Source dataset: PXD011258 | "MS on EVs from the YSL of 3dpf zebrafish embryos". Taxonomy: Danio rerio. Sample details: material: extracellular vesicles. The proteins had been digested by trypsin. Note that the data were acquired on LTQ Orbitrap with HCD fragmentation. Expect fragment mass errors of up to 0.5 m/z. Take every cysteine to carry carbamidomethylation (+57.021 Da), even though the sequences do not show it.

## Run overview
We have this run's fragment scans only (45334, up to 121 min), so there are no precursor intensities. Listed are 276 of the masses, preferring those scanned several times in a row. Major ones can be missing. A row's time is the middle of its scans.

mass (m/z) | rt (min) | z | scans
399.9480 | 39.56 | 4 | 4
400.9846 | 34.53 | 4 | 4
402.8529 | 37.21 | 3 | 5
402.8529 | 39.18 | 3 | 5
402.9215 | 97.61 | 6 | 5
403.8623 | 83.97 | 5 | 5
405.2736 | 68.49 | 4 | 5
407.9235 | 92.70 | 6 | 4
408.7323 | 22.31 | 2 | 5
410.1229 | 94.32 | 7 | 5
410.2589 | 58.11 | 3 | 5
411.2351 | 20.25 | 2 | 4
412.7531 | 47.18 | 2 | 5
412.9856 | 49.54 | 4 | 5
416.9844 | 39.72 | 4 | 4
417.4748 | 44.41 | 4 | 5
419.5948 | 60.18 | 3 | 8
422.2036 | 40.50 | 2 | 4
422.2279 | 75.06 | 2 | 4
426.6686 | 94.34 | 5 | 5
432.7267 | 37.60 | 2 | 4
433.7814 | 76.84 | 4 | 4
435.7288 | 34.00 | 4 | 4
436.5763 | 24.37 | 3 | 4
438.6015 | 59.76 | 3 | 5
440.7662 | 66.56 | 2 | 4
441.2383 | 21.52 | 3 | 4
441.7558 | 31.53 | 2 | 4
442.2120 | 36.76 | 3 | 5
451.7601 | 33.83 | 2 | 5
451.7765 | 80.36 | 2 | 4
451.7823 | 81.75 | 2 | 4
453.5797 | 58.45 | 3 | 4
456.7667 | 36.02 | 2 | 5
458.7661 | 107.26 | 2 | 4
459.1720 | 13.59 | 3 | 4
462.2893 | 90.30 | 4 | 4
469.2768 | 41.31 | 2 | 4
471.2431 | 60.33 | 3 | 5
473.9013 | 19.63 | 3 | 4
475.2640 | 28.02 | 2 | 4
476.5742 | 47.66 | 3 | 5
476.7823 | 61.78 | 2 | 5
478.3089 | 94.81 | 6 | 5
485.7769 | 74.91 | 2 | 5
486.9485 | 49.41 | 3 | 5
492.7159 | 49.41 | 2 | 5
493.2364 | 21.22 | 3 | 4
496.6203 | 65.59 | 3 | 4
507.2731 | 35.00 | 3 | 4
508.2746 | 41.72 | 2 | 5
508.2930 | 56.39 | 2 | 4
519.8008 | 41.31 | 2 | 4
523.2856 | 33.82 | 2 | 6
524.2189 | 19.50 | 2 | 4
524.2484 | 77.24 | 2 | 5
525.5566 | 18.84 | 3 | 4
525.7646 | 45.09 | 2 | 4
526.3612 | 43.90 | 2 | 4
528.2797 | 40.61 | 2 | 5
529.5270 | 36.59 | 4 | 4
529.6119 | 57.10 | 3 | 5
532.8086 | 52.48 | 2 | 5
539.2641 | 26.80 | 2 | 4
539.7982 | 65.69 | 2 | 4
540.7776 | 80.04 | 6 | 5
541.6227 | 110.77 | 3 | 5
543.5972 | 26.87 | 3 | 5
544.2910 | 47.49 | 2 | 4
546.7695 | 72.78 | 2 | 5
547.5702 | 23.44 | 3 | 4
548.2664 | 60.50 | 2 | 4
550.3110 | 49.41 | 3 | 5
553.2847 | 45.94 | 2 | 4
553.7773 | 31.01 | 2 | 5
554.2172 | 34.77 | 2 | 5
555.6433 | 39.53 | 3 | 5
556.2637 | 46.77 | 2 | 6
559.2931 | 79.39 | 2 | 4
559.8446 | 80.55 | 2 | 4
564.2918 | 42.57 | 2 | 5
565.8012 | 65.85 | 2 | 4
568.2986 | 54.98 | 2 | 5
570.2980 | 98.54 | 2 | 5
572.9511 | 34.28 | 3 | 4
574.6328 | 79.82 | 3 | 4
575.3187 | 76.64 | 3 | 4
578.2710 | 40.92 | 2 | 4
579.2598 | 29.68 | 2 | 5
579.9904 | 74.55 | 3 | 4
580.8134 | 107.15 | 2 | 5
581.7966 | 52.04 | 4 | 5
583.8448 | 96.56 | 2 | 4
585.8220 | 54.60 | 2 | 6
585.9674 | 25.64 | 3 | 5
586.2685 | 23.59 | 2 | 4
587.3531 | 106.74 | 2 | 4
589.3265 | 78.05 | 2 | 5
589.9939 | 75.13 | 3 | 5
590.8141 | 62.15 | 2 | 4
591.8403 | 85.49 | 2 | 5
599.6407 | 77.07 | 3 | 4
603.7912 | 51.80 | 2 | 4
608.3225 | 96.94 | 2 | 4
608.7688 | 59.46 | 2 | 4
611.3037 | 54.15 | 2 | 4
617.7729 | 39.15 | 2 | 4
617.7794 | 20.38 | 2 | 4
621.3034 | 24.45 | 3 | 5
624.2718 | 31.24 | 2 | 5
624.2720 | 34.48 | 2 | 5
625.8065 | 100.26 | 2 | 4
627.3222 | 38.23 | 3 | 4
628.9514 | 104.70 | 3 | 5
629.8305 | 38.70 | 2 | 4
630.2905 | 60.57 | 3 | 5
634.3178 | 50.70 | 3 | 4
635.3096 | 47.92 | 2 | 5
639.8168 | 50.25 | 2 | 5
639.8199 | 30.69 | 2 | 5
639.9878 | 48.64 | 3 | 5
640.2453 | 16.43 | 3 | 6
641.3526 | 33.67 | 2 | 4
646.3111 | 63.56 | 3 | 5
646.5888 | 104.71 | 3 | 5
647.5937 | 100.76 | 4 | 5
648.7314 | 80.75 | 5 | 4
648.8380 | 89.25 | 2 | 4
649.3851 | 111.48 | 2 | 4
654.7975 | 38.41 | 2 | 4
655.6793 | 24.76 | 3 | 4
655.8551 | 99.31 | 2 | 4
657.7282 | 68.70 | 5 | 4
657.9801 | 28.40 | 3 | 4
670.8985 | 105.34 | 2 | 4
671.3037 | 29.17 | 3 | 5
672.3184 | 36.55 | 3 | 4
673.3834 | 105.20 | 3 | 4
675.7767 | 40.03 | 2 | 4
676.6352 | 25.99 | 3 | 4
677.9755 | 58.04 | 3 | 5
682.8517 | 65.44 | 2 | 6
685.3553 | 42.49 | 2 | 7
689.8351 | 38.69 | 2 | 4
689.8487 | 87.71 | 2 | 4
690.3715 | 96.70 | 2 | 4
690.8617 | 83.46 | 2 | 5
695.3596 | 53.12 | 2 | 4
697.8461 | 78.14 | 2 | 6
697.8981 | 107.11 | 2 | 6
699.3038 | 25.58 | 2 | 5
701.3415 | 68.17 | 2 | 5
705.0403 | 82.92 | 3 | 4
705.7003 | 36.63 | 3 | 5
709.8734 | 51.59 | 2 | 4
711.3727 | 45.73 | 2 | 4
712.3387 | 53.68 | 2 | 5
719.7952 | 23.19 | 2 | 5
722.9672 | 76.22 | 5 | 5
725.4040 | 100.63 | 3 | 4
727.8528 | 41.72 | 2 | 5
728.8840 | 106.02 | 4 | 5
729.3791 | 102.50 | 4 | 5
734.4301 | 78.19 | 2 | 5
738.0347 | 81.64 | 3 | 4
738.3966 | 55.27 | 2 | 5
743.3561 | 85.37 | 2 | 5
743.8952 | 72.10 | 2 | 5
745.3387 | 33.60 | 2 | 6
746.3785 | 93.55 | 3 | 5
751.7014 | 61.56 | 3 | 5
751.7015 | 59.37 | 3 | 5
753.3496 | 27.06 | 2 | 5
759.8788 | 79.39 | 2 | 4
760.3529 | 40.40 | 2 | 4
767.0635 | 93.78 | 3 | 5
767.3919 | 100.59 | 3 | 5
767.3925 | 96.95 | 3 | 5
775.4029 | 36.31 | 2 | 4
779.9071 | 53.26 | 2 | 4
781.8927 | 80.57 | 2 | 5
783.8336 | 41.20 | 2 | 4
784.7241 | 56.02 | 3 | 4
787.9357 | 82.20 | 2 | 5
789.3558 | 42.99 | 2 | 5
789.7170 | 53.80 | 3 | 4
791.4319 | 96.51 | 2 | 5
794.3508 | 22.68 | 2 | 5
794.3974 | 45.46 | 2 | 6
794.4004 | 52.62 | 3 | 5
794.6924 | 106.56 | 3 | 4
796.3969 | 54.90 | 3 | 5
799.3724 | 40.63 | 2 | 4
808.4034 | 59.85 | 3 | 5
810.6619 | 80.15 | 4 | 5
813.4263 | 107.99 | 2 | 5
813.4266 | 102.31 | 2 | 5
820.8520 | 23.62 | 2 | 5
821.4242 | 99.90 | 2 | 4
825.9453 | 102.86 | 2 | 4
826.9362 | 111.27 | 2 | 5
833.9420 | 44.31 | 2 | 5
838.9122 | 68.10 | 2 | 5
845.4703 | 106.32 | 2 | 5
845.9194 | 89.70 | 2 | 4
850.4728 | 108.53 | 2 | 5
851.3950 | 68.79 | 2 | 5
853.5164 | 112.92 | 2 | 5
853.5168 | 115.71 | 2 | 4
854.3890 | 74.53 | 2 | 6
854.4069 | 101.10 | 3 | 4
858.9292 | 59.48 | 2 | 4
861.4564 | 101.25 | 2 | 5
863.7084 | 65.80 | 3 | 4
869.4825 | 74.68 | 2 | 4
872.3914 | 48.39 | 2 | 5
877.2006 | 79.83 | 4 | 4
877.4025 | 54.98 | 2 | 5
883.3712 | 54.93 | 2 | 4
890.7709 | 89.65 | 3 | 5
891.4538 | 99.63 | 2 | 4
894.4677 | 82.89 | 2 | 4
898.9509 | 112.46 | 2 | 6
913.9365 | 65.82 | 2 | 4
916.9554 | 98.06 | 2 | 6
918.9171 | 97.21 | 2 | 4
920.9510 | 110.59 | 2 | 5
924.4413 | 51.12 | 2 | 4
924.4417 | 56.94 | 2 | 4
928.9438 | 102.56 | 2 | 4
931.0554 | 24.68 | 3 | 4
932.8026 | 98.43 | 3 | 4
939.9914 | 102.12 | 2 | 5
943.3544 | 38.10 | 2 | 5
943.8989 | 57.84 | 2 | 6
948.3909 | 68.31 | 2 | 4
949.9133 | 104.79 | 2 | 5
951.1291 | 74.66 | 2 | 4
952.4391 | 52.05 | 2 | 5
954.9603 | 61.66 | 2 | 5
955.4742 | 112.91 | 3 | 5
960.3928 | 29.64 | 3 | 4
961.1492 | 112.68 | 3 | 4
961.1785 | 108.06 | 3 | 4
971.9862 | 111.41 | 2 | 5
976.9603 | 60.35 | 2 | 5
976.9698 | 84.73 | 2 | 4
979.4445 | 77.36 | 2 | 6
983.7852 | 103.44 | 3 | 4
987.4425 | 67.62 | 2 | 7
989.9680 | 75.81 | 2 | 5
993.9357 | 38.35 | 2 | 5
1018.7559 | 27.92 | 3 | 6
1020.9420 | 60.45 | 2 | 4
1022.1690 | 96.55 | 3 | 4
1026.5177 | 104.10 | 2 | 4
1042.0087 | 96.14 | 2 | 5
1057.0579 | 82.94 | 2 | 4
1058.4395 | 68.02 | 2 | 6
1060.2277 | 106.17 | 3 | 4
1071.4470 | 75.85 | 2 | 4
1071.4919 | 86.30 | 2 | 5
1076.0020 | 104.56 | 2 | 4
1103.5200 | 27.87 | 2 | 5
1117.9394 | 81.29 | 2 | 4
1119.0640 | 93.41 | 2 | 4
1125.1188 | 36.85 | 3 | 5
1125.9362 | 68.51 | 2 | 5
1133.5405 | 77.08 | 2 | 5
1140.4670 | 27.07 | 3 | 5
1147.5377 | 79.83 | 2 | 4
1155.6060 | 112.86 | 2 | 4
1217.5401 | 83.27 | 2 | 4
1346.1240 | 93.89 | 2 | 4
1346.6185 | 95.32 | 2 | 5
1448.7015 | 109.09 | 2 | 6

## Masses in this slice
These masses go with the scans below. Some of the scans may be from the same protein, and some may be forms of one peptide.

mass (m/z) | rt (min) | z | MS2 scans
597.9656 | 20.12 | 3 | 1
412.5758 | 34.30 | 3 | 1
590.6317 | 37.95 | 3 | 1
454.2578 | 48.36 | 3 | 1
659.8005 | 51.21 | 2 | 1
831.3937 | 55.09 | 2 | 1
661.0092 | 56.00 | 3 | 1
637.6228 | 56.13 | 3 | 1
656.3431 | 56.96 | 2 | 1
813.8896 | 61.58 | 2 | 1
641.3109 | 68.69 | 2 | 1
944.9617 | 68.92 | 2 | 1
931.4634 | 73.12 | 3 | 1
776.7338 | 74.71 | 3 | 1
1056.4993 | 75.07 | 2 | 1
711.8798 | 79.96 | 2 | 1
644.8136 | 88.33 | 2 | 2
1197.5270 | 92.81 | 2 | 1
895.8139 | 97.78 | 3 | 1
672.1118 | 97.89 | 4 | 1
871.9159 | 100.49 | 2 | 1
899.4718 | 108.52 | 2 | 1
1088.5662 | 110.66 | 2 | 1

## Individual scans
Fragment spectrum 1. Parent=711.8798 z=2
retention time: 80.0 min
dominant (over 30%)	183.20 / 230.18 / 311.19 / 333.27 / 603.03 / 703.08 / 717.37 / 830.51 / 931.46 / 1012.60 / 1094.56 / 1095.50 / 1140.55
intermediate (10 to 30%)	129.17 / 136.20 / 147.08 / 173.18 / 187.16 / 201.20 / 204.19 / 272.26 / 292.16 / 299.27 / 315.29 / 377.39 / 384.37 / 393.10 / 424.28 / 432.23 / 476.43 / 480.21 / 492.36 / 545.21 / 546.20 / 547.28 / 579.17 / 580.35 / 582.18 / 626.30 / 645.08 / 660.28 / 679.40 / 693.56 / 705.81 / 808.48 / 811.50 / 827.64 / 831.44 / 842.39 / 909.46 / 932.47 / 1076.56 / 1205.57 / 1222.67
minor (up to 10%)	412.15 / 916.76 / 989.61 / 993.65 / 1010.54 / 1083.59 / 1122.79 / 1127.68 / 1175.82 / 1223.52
Peak labels:
- y1 +K, 147.08
- y2 +G, 204.19
- y3 +E, 333.27
- y4 +V, 432.23
- y6 +DL, 660.28
- y7 +G, 717.37
- y8 +I, 830.51
- y9 +T, 931.46
- y10 +Y, 1094.56
- y11 +Q, 1222.67
- b2 +VT, 201.20
- b4 +QY, 492.36
- y1-H2O, 129.17
- y2-NH3, 187.16
- y10-H2O, 1076.56
- y11-H2O(2+), 603.03
- b2-H2O, 183.20
- b3-H2O, 311.19
- a2, 173.18
- p-H2O(2+), 703.08
- imm Y, 136.20
- y8+i, 831.44
- y9+i, 932.47
- y10+i, 1095.50
- y11+i, 1223.52
Call: VTQYTIGDLVEGK
Confidence: high, 99%
Competing matches: nothing close
Source protein: Titin isoform X1 (ttn.2, A0AC58GHF7)

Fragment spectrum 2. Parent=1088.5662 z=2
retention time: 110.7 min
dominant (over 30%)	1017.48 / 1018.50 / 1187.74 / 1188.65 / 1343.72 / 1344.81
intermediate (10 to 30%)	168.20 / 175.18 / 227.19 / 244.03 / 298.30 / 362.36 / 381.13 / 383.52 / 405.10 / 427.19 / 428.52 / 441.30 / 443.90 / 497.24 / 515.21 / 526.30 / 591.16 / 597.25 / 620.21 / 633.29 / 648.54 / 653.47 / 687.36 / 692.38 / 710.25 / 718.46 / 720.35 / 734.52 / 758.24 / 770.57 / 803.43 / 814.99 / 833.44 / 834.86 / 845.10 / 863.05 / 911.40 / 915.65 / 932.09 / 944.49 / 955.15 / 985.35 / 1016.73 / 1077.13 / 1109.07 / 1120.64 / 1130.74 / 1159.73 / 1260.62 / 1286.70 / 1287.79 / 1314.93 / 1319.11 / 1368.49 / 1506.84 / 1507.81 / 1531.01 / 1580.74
Peak labels:
- y6, 692.38
- y9 +PVE, 1017.48
- y10 +L, 1130.74
- y11 +G, 1187.74
- y12 +V, 1286.70
- y13 +G, 1343.72
- y14 +Y, 1506.84
- b2 +IL, 227.19
- b3 +A, 298.30
- b4 +E, 427.19
- b7 +NEY, 833.44
- b11, 1159.73
- y7-H2O, 803.43
- b6-NH3, 653.47
- y9+i, 1018.50
- y11+i, 1188.65
- y12+i, 1287.79
- y13+i, 1344.81
- y14+i, 1507.81
Call: ILAENEYGVGLPVETMEAIK
Confidence: high, 99%
Competing matches: nothing close
Source protein: Titin isoform X1 (ttn.2, A0AC58GHF7)

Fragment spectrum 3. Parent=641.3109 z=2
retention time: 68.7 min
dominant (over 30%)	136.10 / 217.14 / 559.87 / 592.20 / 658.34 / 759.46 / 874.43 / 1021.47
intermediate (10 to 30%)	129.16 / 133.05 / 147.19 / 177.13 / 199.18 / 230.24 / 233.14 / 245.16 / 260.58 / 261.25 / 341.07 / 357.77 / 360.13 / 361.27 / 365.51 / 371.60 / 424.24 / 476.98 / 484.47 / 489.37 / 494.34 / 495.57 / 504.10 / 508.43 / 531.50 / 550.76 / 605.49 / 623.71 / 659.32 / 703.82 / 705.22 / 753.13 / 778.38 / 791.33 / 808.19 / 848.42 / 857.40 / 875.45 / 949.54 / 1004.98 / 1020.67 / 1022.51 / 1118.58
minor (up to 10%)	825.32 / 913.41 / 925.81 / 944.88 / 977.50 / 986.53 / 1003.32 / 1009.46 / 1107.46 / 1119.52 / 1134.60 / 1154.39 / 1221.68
Peak labels:
- y1 +K, 147.19
- y6, 658.34
- y7 +T, 759.46
- y8 +D, 874.43
- y9 +F, 1021.47
- y10 +P, 1118.58
- y10(2+), 559.87
- b2 +YP, 261.25
- b7, 778.38
- y1-H2O, 129.16
- a2, 233.14
- a10, 1107.46
- b8-H2O or y8-NH3, 857.40
- y6+i, 659.32
- y9+i, 1022.51
- y10+i, 1119.52
Call: YPFDTPGPPYK
Confidence: high, 99%
Competing matches: nothing close
Source protein: Titin isoform X1 (ttn.2, A0AC58GHF7)

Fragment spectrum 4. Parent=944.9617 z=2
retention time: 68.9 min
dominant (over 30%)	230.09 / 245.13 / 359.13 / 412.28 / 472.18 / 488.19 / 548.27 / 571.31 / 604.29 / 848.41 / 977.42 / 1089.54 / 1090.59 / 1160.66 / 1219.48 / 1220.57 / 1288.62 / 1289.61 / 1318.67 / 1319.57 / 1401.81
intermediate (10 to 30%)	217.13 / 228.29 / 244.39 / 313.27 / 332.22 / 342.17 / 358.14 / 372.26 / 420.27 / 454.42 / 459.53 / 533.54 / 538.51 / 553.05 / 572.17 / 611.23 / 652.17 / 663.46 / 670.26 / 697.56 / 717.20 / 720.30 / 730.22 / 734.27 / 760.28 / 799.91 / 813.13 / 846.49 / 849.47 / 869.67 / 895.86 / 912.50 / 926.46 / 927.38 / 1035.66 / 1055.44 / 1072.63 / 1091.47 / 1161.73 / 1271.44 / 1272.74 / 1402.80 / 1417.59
Peak labels:
- y4, 420.27
- y6 +AL, 604.29
- y8 +EI, 846.49
- y10 +NE, 1089.54
- y11 +A, 1160.66
- y12 +Q, 1288.62
- y13 +L, 1401.81
- b2 +ND, 230.09
- b3 +E, 359.13
- b4 +E, 488.19
- b3-NH3, 342.17
- y11+i, 1161.73
- y12+i, 1289.61
- y13+i, 1402.80
Call: NDEELQANEEIALTTAK
Confidence: high, 99%
Competing matches: nothing close
Source protein: Titin isoform X1 (ttn.2, A0AC58GHF7)

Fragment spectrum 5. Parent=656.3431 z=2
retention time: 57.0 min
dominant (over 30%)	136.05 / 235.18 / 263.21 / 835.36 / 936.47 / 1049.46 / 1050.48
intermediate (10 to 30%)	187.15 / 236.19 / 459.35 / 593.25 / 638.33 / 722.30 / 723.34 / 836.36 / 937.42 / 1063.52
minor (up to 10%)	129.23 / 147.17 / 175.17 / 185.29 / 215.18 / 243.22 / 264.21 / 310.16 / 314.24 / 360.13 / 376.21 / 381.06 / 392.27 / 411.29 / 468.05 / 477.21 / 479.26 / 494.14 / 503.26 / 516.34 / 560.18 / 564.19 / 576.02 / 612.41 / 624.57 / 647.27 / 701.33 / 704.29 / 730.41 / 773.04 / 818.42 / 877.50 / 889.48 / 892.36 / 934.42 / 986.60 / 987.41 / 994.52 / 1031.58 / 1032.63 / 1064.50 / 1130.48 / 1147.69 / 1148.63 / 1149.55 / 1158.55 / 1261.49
Peak labels:
- y1 +K, 147.17
- y4 +SGT, 392.27
- y5 +S, 479.26
- y6 +N, 593.25
- y7 +E, 722.30
- y8 +L, 835.36
- y9 +T, 936.47
- y10 +L, 1049.46
- y11 +V, 1148.63
- b2 +YV, 263.21
- b3 +L, 376.21
- b4 +T, 477.21
- b10, 1064.50
- y7-H2O, 704.29
- y8-NH3, 818.42
- y10-H2O, 1031.58
- y10-H2O(2+), 516.34
- y11-H2O, 1130.48
- b4-H2O, 459.35
- b6-H2O, 701.33
- a2, 235.18
- a8, 892.36
- p-H2O(2+), 647.27
- y7+i, 723.34
- y8+i, 836.36
- y9+i, 937.42
- y10+i, 1050.48
- y11+i, 1149.55
Call: YVLTLENSSGTK
Confidence: high, 99%
Competing matches: nothing close
Source protein: Titin isoform X1 (ttn.2, A0AC58GHF7)

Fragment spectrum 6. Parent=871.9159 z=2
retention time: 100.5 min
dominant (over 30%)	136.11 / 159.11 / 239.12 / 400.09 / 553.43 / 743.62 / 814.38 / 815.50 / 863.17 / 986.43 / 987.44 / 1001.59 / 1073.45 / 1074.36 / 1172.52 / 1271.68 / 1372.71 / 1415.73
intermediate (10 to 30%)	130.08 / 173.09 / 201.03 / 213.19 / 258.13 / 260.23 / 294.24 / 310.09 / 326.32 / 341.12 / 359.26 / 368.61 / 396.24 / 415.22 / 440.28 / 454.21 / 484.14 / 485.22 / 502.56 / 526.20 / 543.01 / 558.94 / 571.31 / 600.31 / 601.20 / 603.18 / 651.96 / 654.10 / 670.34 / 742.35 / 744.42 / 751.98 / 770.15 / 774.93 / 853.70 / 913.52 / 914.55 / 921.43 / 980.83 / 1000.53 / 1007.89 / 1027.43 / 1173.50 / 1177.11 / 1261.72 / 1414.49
Peak labels:
- y2 +FK, 294.24
- y4 +TM, 526.20
- y7 +CGA, 814.38
- y9 +GD, 986.43
- y10 +S, 1073.45
- y11 +V, 1172.52
- y12 +V, 1271.68
- y13 +T, 1372.71
- b5, 571.31
- b6 +V, 670.34
- y1-NH3, 130.08
- b4-H2O, 454.21
- b5-H2O, 553.43
- p-H2O(2+), 863.17
- imm W, 159.11
- y7+i, 815.50
- y9+i, 987.44
- y10+i, 1074.36
- y11+i, 1173.50
Call: LAWTVVSGDCGATMFK
Confidence: high, 99%
Competing matches: nothing close
Source protein: Titin isoform X1 (ttn.2, A0AC58GHF7)

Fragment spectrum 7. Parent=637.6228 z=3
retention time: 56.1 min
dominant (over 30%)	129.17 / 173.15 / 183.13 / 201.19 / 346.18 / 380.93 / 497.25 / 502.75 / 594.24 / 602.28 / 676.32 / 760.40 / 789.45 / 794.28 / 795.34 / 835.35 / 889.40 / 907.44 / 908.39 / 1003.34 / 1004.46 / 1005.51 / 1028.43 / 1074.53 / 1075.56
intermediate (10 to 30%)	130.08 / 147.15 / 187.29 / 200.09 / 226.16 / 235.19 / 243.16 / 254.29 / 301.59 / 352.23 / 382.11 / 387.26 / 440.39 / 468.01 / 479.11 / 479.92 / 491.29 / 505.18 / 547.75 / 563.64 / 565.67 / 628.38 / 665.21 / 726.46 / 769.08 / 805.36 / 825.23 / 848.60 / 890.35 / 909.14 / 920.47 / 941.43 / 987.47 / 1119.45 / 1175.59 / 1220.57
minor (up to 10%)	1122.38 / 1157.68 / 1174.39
Peak labels:
- y1 +K, 147.15
- y6, 794.28
- y10, 1220.57
- b2 +HP, 235.19
- b4 +FD, 497.25
- b5 +P, 594.24
- b6(2+) +P, 346.18
- y1-H2O, 129.17
- y2-H2O, 243.16
- y8-NH3, 987.47
- b4-H2O, 479.11
- y8(2+) or b9(2+), 502.75
- y7-H2O or b8-H2O, 889.40
- y7 or b8, 907.44
- y8 or b9, 1004.46
Call: HPFDPPSEPLNCCVNK
Confidence: high, 99%
Competing matches: nothing close
Source protein: Titin isoform X1 (ttn.2, A0AC58GHF7)

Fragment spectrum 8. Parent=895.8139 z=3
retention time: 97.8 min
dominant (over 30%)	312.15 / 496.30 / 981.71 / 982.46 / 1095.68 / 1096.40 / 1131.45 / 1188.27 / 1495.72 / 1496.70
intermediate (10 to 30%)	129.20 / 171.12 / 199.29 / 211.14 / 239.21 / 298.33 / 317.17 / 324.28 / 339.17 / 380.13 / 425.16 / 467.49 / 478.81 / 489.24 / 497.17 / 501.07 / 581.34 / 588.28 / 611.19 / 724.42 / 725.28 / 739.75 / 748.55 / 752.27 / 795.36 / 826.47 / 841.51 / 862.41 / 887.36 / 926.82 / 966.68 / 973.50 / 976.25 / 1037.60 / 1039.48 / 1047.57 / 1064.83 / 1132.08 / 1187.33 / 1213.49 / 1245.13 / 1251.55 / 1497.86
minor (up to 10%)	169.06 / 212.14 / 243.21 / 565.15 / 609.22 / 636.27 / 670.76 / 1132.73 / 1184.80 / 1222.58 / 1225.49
Peak labels:
- y3 +IGK, 317.17
- y5 +GD, 489.24
- y6 +V, 588.28
- y7 +H, 725.28
- y14, 1495.72
- y14(2+), 748.55
- y18(2+), 981.71
- y19(2+) +D, 1039.48
- y20(2+) +I, 1095.68
- y21(2+) +A, 1131.45
- y24(3+) +PIL, 862.41
- b3 +TPI, 312.15
- b4 +L, 425.16
- b5 +A, 496.30
- b7 +ID, 724.42
- b21(3+), 752.27
- a2, 171.12
- a6, 581.34
- b5+i, 497.17
Call: TPILAIDPLQKPGEPENFHVGDIGK
Confidence: fairly high, 90%
Competing matches: nothing close
Source protein: Titin isoform X1 (ttn.2, A0AC58GHF7)

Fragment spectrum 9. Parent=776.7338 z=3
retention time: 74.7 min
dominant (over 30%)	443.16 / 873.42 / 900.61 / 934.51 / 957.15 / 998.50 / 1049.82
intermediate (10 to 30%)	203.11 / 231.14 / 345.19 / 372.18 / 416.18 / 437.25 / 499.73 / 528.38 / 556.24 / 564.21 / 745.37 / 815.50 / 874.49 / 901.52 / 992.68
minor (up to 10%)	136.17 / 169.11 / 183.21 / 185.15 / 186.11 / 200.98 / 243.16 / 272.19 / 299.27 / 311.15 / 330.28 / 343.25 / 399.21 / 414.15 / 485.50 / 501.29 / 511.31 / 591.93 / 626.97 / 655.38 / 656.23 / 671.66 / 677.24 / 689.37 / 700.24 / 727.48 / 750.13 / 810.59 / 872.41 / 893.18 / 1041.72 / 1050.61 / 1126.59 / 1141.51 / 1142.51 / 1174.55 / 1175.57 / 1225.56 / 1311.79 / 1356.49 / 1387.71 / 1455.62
Peak labels:
- y4, 564.21
- y5 +L, 677.24
- y7 +PV, 873.42
- y7(2+), 437.25
- y10 +TTV, 1174.55
- y14(2+), 815.50
- y15(2+) +L, 872.41
- y16(2+) +G, 900.61
- y17(2+) +I, 957.15
- y18(2+) +A, 992.68
- y19(2+) +N, 1049.82
- y19(3+), 700.24
- b2 +TE, 231.14
- b3 +N, 345.19
- b4 +A, 416.18
- b13, 1356.49
- b14 +V, 1455.62
- b4-NH3, 399.21
- a2, 203.11
- a5, 501.29
- y7+i, 874.49
- y10+i, 1175.57
Call: TENAIGLSRPDTTVPVLCQEK
Confidence: high, 99%
Competing matches: nothing close
Source protein: Titin isoform X1 (ttn.2, A0AC58GHF7)

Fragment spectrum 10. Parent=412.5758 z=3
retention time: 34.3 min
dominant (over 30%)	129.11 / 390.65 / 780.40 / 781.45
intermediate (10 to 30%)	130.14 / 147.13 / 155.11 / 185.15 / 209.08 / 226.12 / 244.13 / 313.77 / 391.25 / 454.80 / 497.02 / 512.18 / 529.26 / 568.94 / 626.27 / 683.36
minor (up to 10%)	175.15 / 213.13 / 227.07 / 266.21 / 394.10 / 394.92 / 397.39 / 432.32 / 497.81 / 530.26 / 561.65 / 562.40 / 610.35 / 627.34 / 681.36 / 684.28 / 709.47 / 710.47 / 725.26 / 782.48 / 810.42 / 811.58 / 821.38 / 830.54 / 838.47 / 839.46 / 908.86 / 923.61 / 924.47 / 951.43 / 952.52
Peak labels:
- y1 +R, 175.15
- y4 +ASV, 432.32
- y5 +P, 529.26
- y6 +P, 626.27
- y6(2+), 313.77
- y7 +G, 683.36
- y8 +P, 780.40
- y8(2+), 390.65
- y9(2+) +K, 454.80
- y11(2+) +LD, 568.94
- b2 +VL, 213.13
- b6, 610.35
- a2, 185.15
- y10(2+) or y5-NH3, 512.18
- y5+i, 530.26
- y6+i, 627.34
- y7+i, 684.28
- y8+i, 781.45
Call: VLDKPGPPASVR
Confidence: high, 99%
Competing matches: nothing close
Source protein: Titin isoform X1 (ttn.2, A0AC58GHF7)

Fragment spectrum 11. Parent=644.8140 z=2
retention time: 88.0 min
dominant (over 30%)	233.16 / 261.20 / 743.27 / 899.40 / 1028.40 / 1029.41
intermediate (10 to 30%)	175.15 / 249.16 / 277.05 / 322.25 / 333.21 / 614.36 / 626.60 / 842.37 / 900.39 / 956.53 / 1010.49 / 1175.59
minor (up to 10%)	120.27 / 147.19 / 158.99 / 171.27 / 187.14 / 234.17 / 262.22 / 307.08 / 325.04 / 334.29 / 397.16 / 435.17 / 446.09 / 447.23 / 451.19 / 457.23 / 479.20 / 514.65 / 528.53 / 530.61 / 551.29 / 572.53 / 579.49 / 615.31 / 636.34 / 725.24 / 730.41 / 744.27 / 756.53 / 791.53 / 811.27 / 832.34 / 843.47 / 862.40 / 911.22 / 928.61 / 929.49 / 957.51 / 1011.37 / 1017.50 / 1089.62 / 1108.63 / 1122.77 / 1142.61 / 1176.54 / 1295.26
Peak labels:
- y1 +R, 175.15
- y2 +F, 322.25
- y3 +E, 451.19
- y4 +Y, 614.36
- y5 +E, 743.27
- y6 +V, 842.37
- y7 +G, 899.40
- y8 +E, 1028.40
- y8(2+), 514.65
- y9 +F, 1175.59
- b2 +LF, 261.20
- b4 +EG, 447.23
- y5-H2O, 725.24
- y8-H2O, 1010.49
- a2, 233.16
- y4+i, 615.31
- y5+i, 744.27
- y6+i, 843.47
- y7+i, 900.39
- y8+i, 1029.41
- y9+i, 1176.54
Call: LFEGVEYEFR
Confidence: high, 99%
Competing matches: nothing close
Source protein: Titin isoform X1 (ttn.2, A0AC58GHF7)

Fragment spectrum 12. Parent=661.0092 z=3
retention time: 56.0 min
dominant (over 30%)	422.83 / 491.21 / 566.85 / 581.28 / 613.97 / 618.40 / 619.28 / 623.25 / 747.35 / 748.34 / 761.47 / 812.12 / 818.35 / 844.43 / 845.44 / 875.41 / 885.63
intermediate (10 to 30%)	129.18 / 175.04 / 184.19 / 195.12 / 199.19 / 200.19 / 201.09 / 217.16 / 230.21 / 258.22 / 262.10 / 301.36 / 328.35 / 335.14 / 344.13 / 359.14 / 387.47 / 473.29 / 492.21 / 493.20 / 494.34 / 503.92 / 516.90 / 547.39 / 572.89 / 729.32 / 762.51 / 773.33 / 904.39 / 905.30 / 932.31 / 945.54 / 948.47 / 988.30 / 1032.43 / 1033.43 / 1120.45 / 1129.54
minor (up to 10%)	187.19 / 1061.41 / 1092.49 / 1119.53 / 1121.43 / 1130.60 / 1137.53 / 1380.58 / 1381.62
Peak labels:
- y1 +R, 175.04
- y5, 547.39
- y6 +A, 618.40
- y7 +E, 747.35
- y8 +P, 844.43
- y8(2+), 422.83
- y9 +T, 945.54
- y10 +S, 1032.43
- y10(2+), 516.90
- y11 +P, 1129.54
- y12(2+) +P, 613.97
- y14 +PG, 1380.58
- y15(3+) +K, 503.92
- y16(2+) +N, 812.12
- y17(2+) +F, 885.63
- y18(3+) +P, 623.25
- b3 +NPF, 359.14
- b5(2+) +NK, 301.36
- b11, 1137.53
- b15(2+), 761.47
- b18(2+) +AIT, 904.39
- y2-H2O, 258.22
- y7-H2O, 729.32
- b11-H2O, 1119.53
- a2, 184.19
- b2-NH3 or y3(2+), 195.12
- b4 or y9(2+), 473.29
- y7+i, 748.34
- y8+i, 845.44
- y10+i, 1033.43
- y11+i, 1130.60
Call: NPFNKPGPPSTPEASAITR
Confidence: high, 99%
Competing matches: nothing close
Source protein: Titin isoform X1 (ttn.2, A0AC58GHF7)

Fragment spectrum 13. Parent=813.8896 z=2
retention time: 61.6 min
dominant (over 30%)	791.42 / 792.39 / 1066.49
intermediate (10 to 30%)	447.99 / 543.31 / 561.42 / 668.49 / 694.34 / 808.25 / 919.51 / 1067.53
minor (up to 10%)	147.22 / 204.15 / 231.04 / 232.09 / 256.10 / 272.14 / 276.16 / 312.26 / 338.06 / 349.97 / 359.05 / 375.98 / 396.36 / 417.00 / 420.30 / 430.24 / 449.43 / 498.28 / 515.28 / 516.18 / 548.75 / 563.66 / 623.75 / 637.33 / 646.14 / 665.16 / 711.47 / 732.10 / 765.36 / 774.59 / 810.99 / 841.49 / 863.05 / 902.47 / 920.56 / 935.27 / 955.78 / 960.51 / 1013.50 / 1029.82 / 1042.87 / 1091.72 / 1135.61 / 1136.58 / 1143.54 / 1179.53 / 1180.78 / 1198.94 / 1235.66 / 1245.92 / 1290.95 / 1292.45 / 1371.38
Peak labels:
- y2 +PR, 272.14
- y6, 637.33
- y7 +G, 694.34
- y8 +P, 791.42
- y8(2+), 396.36
- y9 +Q, 919.51
- y10 +F, 1066.49
- y11 +I, 1179.53
- b2 +AC, 232.09
- b4 +DT, 447.99
- b5 +I, 561.42
- y9-NH3, 902.47
- b4-H2O, 430.24
- b5-H2O, 543.31
- a2, 204.15
- y8+i, 792.39
- y9+i, 920.56
- y10+i, 1067.53
Call: ACDTIFQPGPPGNPR
Confidence: high, 99%
Competing matches: nothing close
Source protein: Titin isoform X1 (ttn.2, A0AC58GHF7)

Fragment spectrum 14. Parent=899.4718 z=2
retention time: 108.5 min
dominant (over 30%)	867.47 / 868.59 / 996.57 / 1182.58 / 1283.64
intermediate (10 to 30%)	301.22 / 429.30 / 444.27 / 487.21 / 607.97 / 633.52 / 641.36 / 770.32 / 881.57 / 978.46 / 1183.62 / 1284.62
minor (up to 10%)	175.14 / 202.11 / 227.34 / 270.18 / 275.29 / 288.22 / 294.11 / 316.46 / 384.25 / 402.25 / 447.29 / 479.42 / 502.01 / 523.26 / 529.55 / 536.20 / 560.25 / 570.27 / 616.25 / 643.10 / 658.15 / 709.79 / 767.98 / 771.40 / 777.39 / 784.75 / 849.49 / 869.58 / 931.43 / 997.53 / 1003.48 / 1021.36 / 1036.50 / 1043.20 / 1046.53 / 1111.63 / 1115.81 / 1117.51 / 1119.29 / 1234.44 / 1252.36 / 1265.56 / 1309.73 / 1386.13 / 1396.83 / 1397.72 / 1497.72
Peak labels:
- y3 +GAK, 275.29
- y5 +DG, 447.29
- y6 +L, 560.25
- y8 +PL, 770.32
- y9 +P, 867.47
- y10 +E, 996.57
- y11 +W, 1182.58
- y12 +T, 1283.64
- y13 +L, 1396.83
- y14 +T, 1497.72
- b2 +NS, 202.11
- b3 +V, 301.22
- b4 +T, 402.25
- b6 +LT, 616.25
- b8 +WE, 931.43
- y5-H2O, 429.30
- y9-H2O, 849.49
- y10-H2O, 978.46
- y12-H2O, 1265.56
- y12-H2O(2+), 633.52
- b4-H2O, 384.25
- a5, 487.21
- y9+i, 868.59
- y10+i, 997.53
- y11+i, 1183.62
- y12+i, 1284.62
- y13+i, 1397.72
Call: NSVTLTWEPPLLDGGAK
Confidence: high, 99%
Competing matches: nothing close
Source protein: Titin isoform X1 (ttn.2, A0AC58GHF7)

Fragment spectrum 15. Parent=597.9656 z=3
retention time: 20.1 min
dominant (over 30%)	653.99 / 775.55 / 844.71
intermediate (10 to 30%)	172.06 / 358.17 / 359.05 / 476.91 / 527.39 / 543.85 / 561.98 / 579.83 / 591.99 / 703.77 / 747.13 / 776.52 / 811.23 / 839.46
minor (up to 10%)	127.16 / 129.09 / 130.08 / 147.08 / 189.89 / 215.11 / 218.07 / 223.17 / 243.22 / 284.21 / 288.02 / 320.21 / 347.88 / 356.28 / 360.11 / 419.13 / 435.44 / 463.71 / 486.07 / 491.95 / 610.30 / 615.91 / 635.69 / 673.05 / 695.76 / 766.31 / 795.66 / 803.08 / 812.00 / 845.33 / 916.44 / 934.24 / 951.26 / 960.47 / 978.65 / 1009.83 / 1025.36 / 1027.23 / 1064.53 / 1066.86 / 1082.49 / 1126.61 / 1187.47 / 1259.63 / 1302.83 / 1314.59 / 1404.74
Peak labels:
- y1 +K, 147.08
- y2 +A, 218.07
- y6, 561.98
- y12(2+), 610.30
- y13(2+) +S, 653.99
- y14(2+) +V, 703.77
- y15(2+) +S, 747.13
- y16(2+) +G, 775.55
- y17(2+) +A, 811.23
- y18(2+) +G, 839.46
- b2 +NG, 172.06
- b3 +A, 243.22
- b6 +GSV, 486.07
- b13(2+), 615.91
- y1-H2O, 129.09
- y1-NH3, 130.08
- b11-NH3, 1025.36
- a3, 215.11
- a5, 359.05
- p-H2O(3+), 591.99
Call: NGAGSVSRPSESTGSVTAK
Confidence: high, 99%
Competing matches: nothing close
Source protein: Titin isoform X1 (ttn.2, A0AC58GHF7)

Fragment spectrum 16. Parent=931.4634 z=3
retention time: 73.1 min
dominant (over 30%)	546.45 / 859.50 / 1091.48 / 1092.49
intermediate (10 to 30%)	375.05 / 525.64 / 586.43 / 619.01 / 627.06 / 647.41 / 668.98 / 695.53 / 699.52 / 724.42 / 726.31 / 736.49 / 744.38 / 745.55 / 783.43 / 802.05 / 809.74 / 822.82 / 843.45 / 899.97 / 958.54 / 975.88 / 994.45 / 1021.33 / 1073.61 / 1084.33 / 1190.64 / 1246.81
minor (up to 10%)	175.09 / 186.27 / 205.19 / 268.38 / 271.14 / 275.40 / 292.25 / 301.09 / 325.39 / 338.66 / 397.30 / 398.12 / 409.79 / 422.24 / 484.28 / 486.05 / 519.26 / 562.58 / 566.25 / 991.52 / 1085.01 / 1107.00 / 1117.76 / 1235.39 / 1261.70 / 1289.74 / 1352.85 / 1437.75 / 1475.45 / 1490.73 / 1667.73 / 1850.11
Peak labels:
- y5, 566.25
- y6 +E, 695.53
- y9 +GLE, 994.45
- y10 +P, 1091.48
- y10(2+), 546.45
- y11 +V, 1190.64
- y22(2+), 1246.81
- b3 +VNS, 301.09
- b7, 744.38
- b8 +V, 843.45
- b8(2+), 422.24
- b14(2+), 802.05
- b16(2+) +VP, 899.97
- y2-H2O, 292.25
- b4-H2O, 397.30
- b5-H2O, 484.28
- b7-H2O, 726.31
- b13-H2O(2+), 736.49
- a2, 186.27
- y10+i, 1092.49
Call: VNSNSQNVPKEEYIVPGLEEGAQYK
Confidence: fairly high, 90%
Competing matches: nothing close
Source protein: Titin isoform X1 (ttn.2, A0AC58GHF7)

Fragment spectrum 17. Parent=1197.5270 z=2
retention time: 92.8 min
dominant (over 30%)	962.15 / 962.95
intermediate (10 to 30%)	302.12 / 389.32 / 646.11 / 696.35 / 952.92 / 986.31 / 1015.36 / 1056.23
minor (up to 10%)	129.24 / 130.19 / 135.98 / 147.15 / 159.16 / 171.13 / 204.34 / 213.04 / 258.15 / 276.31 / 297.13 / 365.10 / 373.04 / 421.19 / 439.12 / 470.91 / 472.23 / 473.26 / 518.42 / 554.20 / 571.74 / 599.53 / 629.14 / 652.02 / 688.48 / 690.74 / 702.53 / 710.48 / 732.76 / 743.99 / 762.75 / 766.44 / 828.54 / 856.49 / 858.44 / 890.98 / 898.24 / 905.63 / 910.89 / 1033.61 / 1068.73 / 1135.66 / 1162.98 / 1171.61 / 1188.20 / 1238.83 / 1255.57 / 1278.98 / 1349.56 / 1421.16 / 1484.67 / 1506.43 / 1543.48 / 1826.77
Peak labels:
- y1 +K, 147.15
- y2 +E, 276.31
- y3 +I, 389.32
- y10, 1255.57
- y13 +DGG, 1484.67
- y17(2+), 962.15
- b2 +VA, 171.13
- b4 +WD, 472.23
- y1-H2O, 129.24
- y2-H2O, 258.15
- y17-H2O(2+), 952.92
- imm Y, 135.98
- imm W, 159.16
Call: VAWDPPEDDGGCEVDSYIIEK
Confidence: fairly high, 90%
Competing matches: nothing close
Source protein: Titin isoform X1 (ttn.2, A0AC58GHF7)

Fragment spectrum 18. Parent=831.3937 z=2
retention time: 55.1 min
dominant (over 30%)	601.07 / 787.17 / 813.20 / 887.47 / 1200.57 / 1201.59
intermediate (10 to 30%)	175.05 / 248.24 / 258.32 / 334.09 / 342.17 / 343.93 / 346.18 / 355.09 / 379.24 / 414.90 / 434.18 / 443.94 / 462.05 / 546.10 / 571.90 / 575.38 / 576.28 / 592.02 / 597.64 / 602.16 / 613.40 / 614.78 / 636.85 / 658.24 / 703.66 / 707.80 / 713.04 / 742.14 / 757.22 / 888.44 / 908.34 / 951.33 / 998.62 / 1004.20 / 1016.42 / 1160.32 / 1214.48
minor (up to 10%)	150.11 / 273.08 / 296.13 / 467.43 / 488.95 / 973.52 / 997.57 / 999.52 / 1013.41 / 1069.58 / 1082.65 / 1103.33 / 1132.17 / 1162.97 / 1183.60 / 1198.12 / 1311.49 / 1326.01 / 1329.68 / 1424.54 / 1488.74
Peak labels:
- y3 +MTK, 379.24
- y5 +PV, 575.38
- y8 +PSQ, 887.47
- y9 +E, 1016.42
- y11 +PS, 1200.57
- y11(2+), 601.07
- y12 +E, 1329.68
- y11-NH3, 1183.60
- y15-H2O(2+), 787.17
- b11-H2O, 1069.58
- a5, 434.18
- y2 or a3, 248.24
- y8+i, 888.44
- y11+i, 1201.59
Call: AGFGEPSEPSQPVMTK
Confidence: high, 99%
Competing matches: nothing close
Source protein: Titin isoform X1 (ttn.2, A0AC58GHF7)

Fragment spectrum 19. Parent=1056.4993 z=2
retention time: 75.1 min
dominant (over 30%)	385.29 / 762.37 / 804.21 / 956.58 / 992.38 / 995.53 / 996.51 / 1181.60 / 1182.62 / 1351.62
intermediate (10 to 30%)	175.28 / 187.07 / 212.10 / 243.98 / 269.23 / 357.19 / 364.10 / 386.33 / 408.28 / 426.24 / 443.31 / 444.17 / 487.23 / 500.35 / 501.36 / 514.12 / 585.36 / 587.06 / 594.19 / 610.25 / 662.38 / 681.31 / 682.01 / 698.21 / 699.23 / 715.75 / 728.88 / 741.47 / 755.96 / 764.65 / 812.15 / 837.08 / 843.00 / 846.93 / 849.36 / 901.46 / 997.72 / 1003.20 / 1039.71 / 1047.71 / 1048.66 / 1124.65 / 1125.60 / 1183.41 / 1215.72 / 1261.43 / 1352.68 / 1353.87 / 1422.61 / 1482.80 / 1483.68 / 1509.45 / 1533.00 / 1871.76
Peak labels:
- y1 +R, 175.28
- y3 +PI, 385.29
- y4 +D, 500.35
- y9, 995.53
- y10 +E, 1124.65
- y11 +G, 1181.60
- y13 +GI, 1351.62
- y14 +M, 1482.80
- b2 +VS, 187.07
- y6-NH3, 681.31
- p-H2O(2+), 1047.71
- y3+i, 386.33
- y10+i, 1125.60
- y13+i, 1352.68
- y14+i, 1483.68
Call: VSAENEMGIGEPAETPDPIR
Confidence: high, 99%
Competing matches: nothing close
Source protein: Titin isoform X1 (ttn.2, A0AC58GHF7)

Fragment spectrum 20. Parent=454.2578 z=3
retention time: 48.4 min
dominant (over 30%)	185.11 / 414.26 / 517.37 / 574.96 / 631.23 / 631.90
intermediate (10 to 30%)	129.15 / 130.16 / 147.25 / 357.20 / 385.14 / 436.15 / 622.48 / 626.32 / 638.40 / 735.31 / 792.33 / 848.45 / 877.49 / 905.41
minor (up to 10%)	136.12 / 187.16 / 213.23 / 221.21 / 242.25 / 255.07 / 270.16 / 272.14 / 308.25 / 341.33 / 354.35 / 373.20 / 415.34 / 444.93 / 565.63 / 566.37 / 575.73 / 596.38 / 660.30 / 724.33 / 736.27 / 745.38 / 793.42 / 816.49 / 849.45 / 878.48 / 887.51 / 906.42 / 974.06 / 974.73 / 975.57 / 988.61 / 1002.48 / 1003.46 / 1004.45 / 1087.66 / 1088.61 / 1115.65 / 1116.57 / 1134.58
Peak labels:
- y1 +K, 147.25
- y3 +PL, 357.20
- y4 +G, 414.26
- y6 +PD, 626.32
- y9 +PGP, 877.49
- y10(2+) +R, 517.37
- y11(2+) +D, 574.96
- y12(2+) +L, 631.23
- b2 +VL, 213.23
- b6, 638.40
- b7 +P, 735.31
- b10 +PDG, 1004.45
- y1-H2O, 129.15
- y2-H2O, 242.25
- y12-H2O(2+), 622.48
- a2, 185.11
- y4+i, 415.34
- b7+i, 736.27
- y9+i, 878.48
Call: VLDRPGPPDGPLK
Confidence: high, 99%
Competing matches: nothing close
Source protein: Titin isoform X1 (ttn.2, A0AC58GHF7)

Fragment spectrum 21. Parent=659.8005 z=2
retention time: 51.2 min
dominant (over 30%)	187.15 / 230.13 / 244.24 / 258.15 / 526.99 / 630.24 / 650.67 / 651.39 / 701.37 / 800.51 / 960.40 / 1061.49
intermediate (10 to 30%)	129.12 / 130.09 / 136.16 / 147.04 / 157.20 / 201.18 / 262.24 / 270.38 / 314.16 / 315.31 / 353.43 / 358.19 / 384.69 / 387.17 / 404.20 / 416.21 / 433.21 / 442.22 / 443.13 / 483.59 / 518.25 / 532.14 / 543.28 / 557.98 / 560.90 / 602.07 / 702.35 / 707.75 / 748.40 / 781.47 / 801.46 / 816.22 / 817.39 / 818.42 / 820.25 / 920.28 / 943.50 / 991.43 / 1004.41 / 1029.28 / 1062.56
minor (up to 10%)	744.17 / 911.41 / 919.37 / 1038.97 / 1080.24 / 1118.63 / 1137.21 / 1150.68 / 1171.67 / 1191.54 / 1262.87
Peak labels:
- y1 +K, 147.04
- y2 +P, 244.24
- y3 +C, 404.20
- y5 +PE, 630.24
- y6 +A, 701.37
- y7 +V, 800.51
- y8 +C, 960.40
- y9 +T, 1061.49
- b2 +AW, 258.15
- y1-H2O, 129.12
- y1-NH3, 130.09
- y3-NH3, 387.17
- y8-NH3, 943.50
- a2, 230.13
- p-H2O(2+), 650.67
- y6+i, 702.35
- y7+i, 801.46
- y9+i, 1062.56
Call: AWTCVAPECPK
Confidence: high, 99%
Competing matches: nothing close
Source protein: Titin isoform X1 (ttn.2, A0AC58GHF7)

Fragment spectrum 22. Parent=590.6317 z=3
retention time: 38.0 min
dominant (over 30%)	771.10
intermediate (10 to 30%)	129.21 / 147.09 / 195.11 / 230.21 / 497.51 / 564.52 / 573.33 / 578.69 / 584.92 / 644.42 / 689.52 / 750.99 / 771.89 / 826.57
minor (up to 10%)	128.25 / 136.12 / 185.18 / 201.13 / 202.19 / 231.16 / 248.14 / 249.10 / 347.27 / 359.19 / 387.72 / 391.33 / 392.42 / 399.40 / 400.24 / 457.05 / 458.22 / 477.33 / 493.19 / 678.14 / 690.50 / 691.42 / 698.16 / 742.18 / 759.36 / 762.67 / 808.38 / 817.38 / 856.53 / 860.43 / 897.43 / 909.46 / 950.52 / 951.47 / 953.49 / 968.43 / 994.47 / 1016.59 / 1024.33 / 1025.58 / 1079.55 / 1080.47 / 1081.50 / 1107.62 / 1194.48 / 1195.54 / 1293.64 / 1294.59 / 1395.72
Peak labels:
- y1 +K, 147.09
- y2 +T, 248.14
- y3 +V, 347.27
- y5 +PE, 573.33
- y6 +A, 644.42
- y7 +D, 759.36
- y8 +P, 856.53
- y9 +P, 953.49
- y9(2+), 477.33
- y11 +PG, 1107.62
- y13(2+) +NR, 689.52
- y14(2+) +Y, 771.10
- b7, 817.38
- y1-H2O, 129.21
- b8-NH3, 897.43
- b9-NH3, 994.47
- b2 or y2-H2O, 230.21
- b9-H2O(2+) or y10-NH3(2+), 497.51
- p-H2O(3+), 584.92
- imm Y, 136.12
Call: TQYNRPGPPDAPEVTK
Confidence: high, 99%
Competing matches: nothing close
Source protein: Titin isoform X1 (ttn.2, A0AC58GHF7)

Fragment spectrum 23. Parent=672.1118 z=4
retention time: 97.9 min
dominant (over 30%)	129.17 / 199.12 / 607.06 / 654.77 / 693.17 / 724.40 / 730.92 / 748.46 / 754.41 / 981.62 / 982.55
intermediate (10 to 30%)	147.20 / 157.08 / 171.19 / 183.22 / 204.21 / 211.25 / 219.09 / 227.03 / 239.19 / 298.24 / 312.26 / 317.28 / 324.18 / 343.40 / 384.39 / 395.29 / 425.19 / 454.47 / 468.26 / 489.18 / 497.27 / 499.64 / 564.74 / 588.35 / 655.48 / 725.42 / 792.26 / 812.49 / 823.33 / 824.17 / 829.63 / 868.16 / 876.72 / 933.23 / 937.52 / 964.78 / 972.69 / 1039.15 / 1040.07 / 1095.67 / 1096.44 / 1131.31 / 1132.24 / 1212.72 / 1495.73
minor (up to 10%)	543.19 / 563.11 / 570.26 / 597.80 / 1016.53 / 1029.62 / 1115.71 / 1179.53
Same neutral mass as scan 8, in a different charge state and at about the same time. Recurring here: that scan's y5, y6, y7, y14, y14(2+), y19(2+), y20(2+) and y21(2+).
Peak labels:
- y1 +K, 147.20
- y2 +G, 204.21
- y3 +I, 317.28
- y5 +GD, 489.18
- y6 +V, 588.35
- y7 +H, 725.42
- y10 +ENF, 1115.71
- y11 +P, 1212.72
- y11(2+), 607.06
- y14 +PGE, 1495.73
- y14(2+), 748.46
- y14(3+), 499.64
- y15(2+) +K, 812.49
- y16(2+) +Q, 876.72
- y17(2+) +L, 933.23
- y18(3+) +P, 654.77
- y19(2+) +D, 1039.15
- y19(3+), 693.17
- y20(2+) +I, 1095.67
- y20(3+), 730.92
- y21(2+) +A, 1131.31
- y21(3+), 754.41
- y22(3+) +L, 792.26
- b2 +TP, 199.12
- b3 +I, 312.26
- b4 +L, 425.19
- b7 +AID, 724.40
- y1-H2O, 129.17
- y6-H2O, 570.26
- y11-H2O(2+), 597.80
- a2, 171.19
Call: TPILAIDPLQKPGEPENFHVGDIGK
Confidence: high, 99%
Competing matches: nothing close
Source protein: Titin isoform X1 (ttn.2, A0AC58GHF7)

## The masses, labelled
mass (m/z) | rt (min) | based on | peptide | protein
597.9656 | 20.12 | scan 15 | NGAGSVSRPSESTGSVTAK | ttn.2
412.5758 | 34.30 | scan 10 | VLDKPGPPASVR | ttn.2
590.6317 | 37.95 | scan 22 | TQYNRPGPPDAPEVTK | ttn.2
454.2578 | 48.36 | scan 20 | VLDRPGPPDGPLK | ttn.2
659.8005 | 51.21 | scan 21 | AWTCVAPECPK | ttn.2
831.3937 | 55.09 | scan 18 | AGFGEPSEPSQPVMTK | ttn.2
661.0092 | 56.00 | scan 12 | NPFNKPGPPSTPEASAITR | ttn.2
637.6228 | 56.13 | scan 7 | HPFDPPSEPLNCCVNK | ttn.2
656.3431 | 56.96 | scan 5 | YVLTLENSSGTK | ttn.2
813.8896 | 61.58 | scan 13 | ACDTIFQPGPPGNPR | ttn.2
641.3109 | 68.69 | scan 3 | YPFDTPGPPYK | ttn.2
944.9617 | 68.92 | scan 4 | NDEELQANEEIALTTAK | ttn.2
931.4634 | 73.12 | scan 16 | VNSNSQNVPKEEYIVPGLEEGAQYK | ttn.2
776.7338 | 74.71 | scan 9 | TENAIGLSRPDTTVPVLCQEK | ttn.2
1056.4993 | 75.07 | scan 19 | VSAENEMGIGEPAETPDPIR | ttn.2
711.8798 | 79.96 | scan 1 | VTQYTIGDLVEGK | ttn.2
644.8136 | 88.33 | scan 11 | LFEGVEYEFR | ttn.2
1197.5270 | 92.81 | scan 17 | VAWDPPEDDGGCEVDSYIIEK | ttn.2
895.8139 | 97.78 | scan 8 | TPILAIDPLQKPGEPENFHVGDIGK | ttn.2
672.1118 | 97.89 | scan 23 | TPILAIDPLQKPGEPENFHVGDIGK | ttn.2
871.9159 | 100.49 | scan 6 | LAWTVVSGDCGATMFK | ttn.2
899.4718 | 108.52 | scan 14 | NSVTLTWEPPLLDGGAK | ttn.2
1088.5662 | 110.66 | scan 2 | ILAENEYGVGLPVETMEAIK | ttn.2

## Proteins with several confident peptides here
- Scans 1, 2, 3, 4, 5, 6, 7, 8, 9, 10, 11, 12, 13, 14, 15, 16, 17, 18, 19, 20, 21, 22 and 23: 22 peptides of Titin isoform X1 (ttn.2, A0AC58GHF7). These scans cover residues 12516-12526, 14364-14373, 15552-15568, 16181-16201, 16786-16810, 17008-17028, 17084-17099, 17784-17799, 17936-17960, 18082-18093, 18463-18474, 18531-18541, 18636-18648, 19351-19366, 19640-19659, 20448-20462, 20724-20743, 21747-21763, 22297-22315, 22462-22477, 23496-23508 and 23595-23613 of its 31820 residues.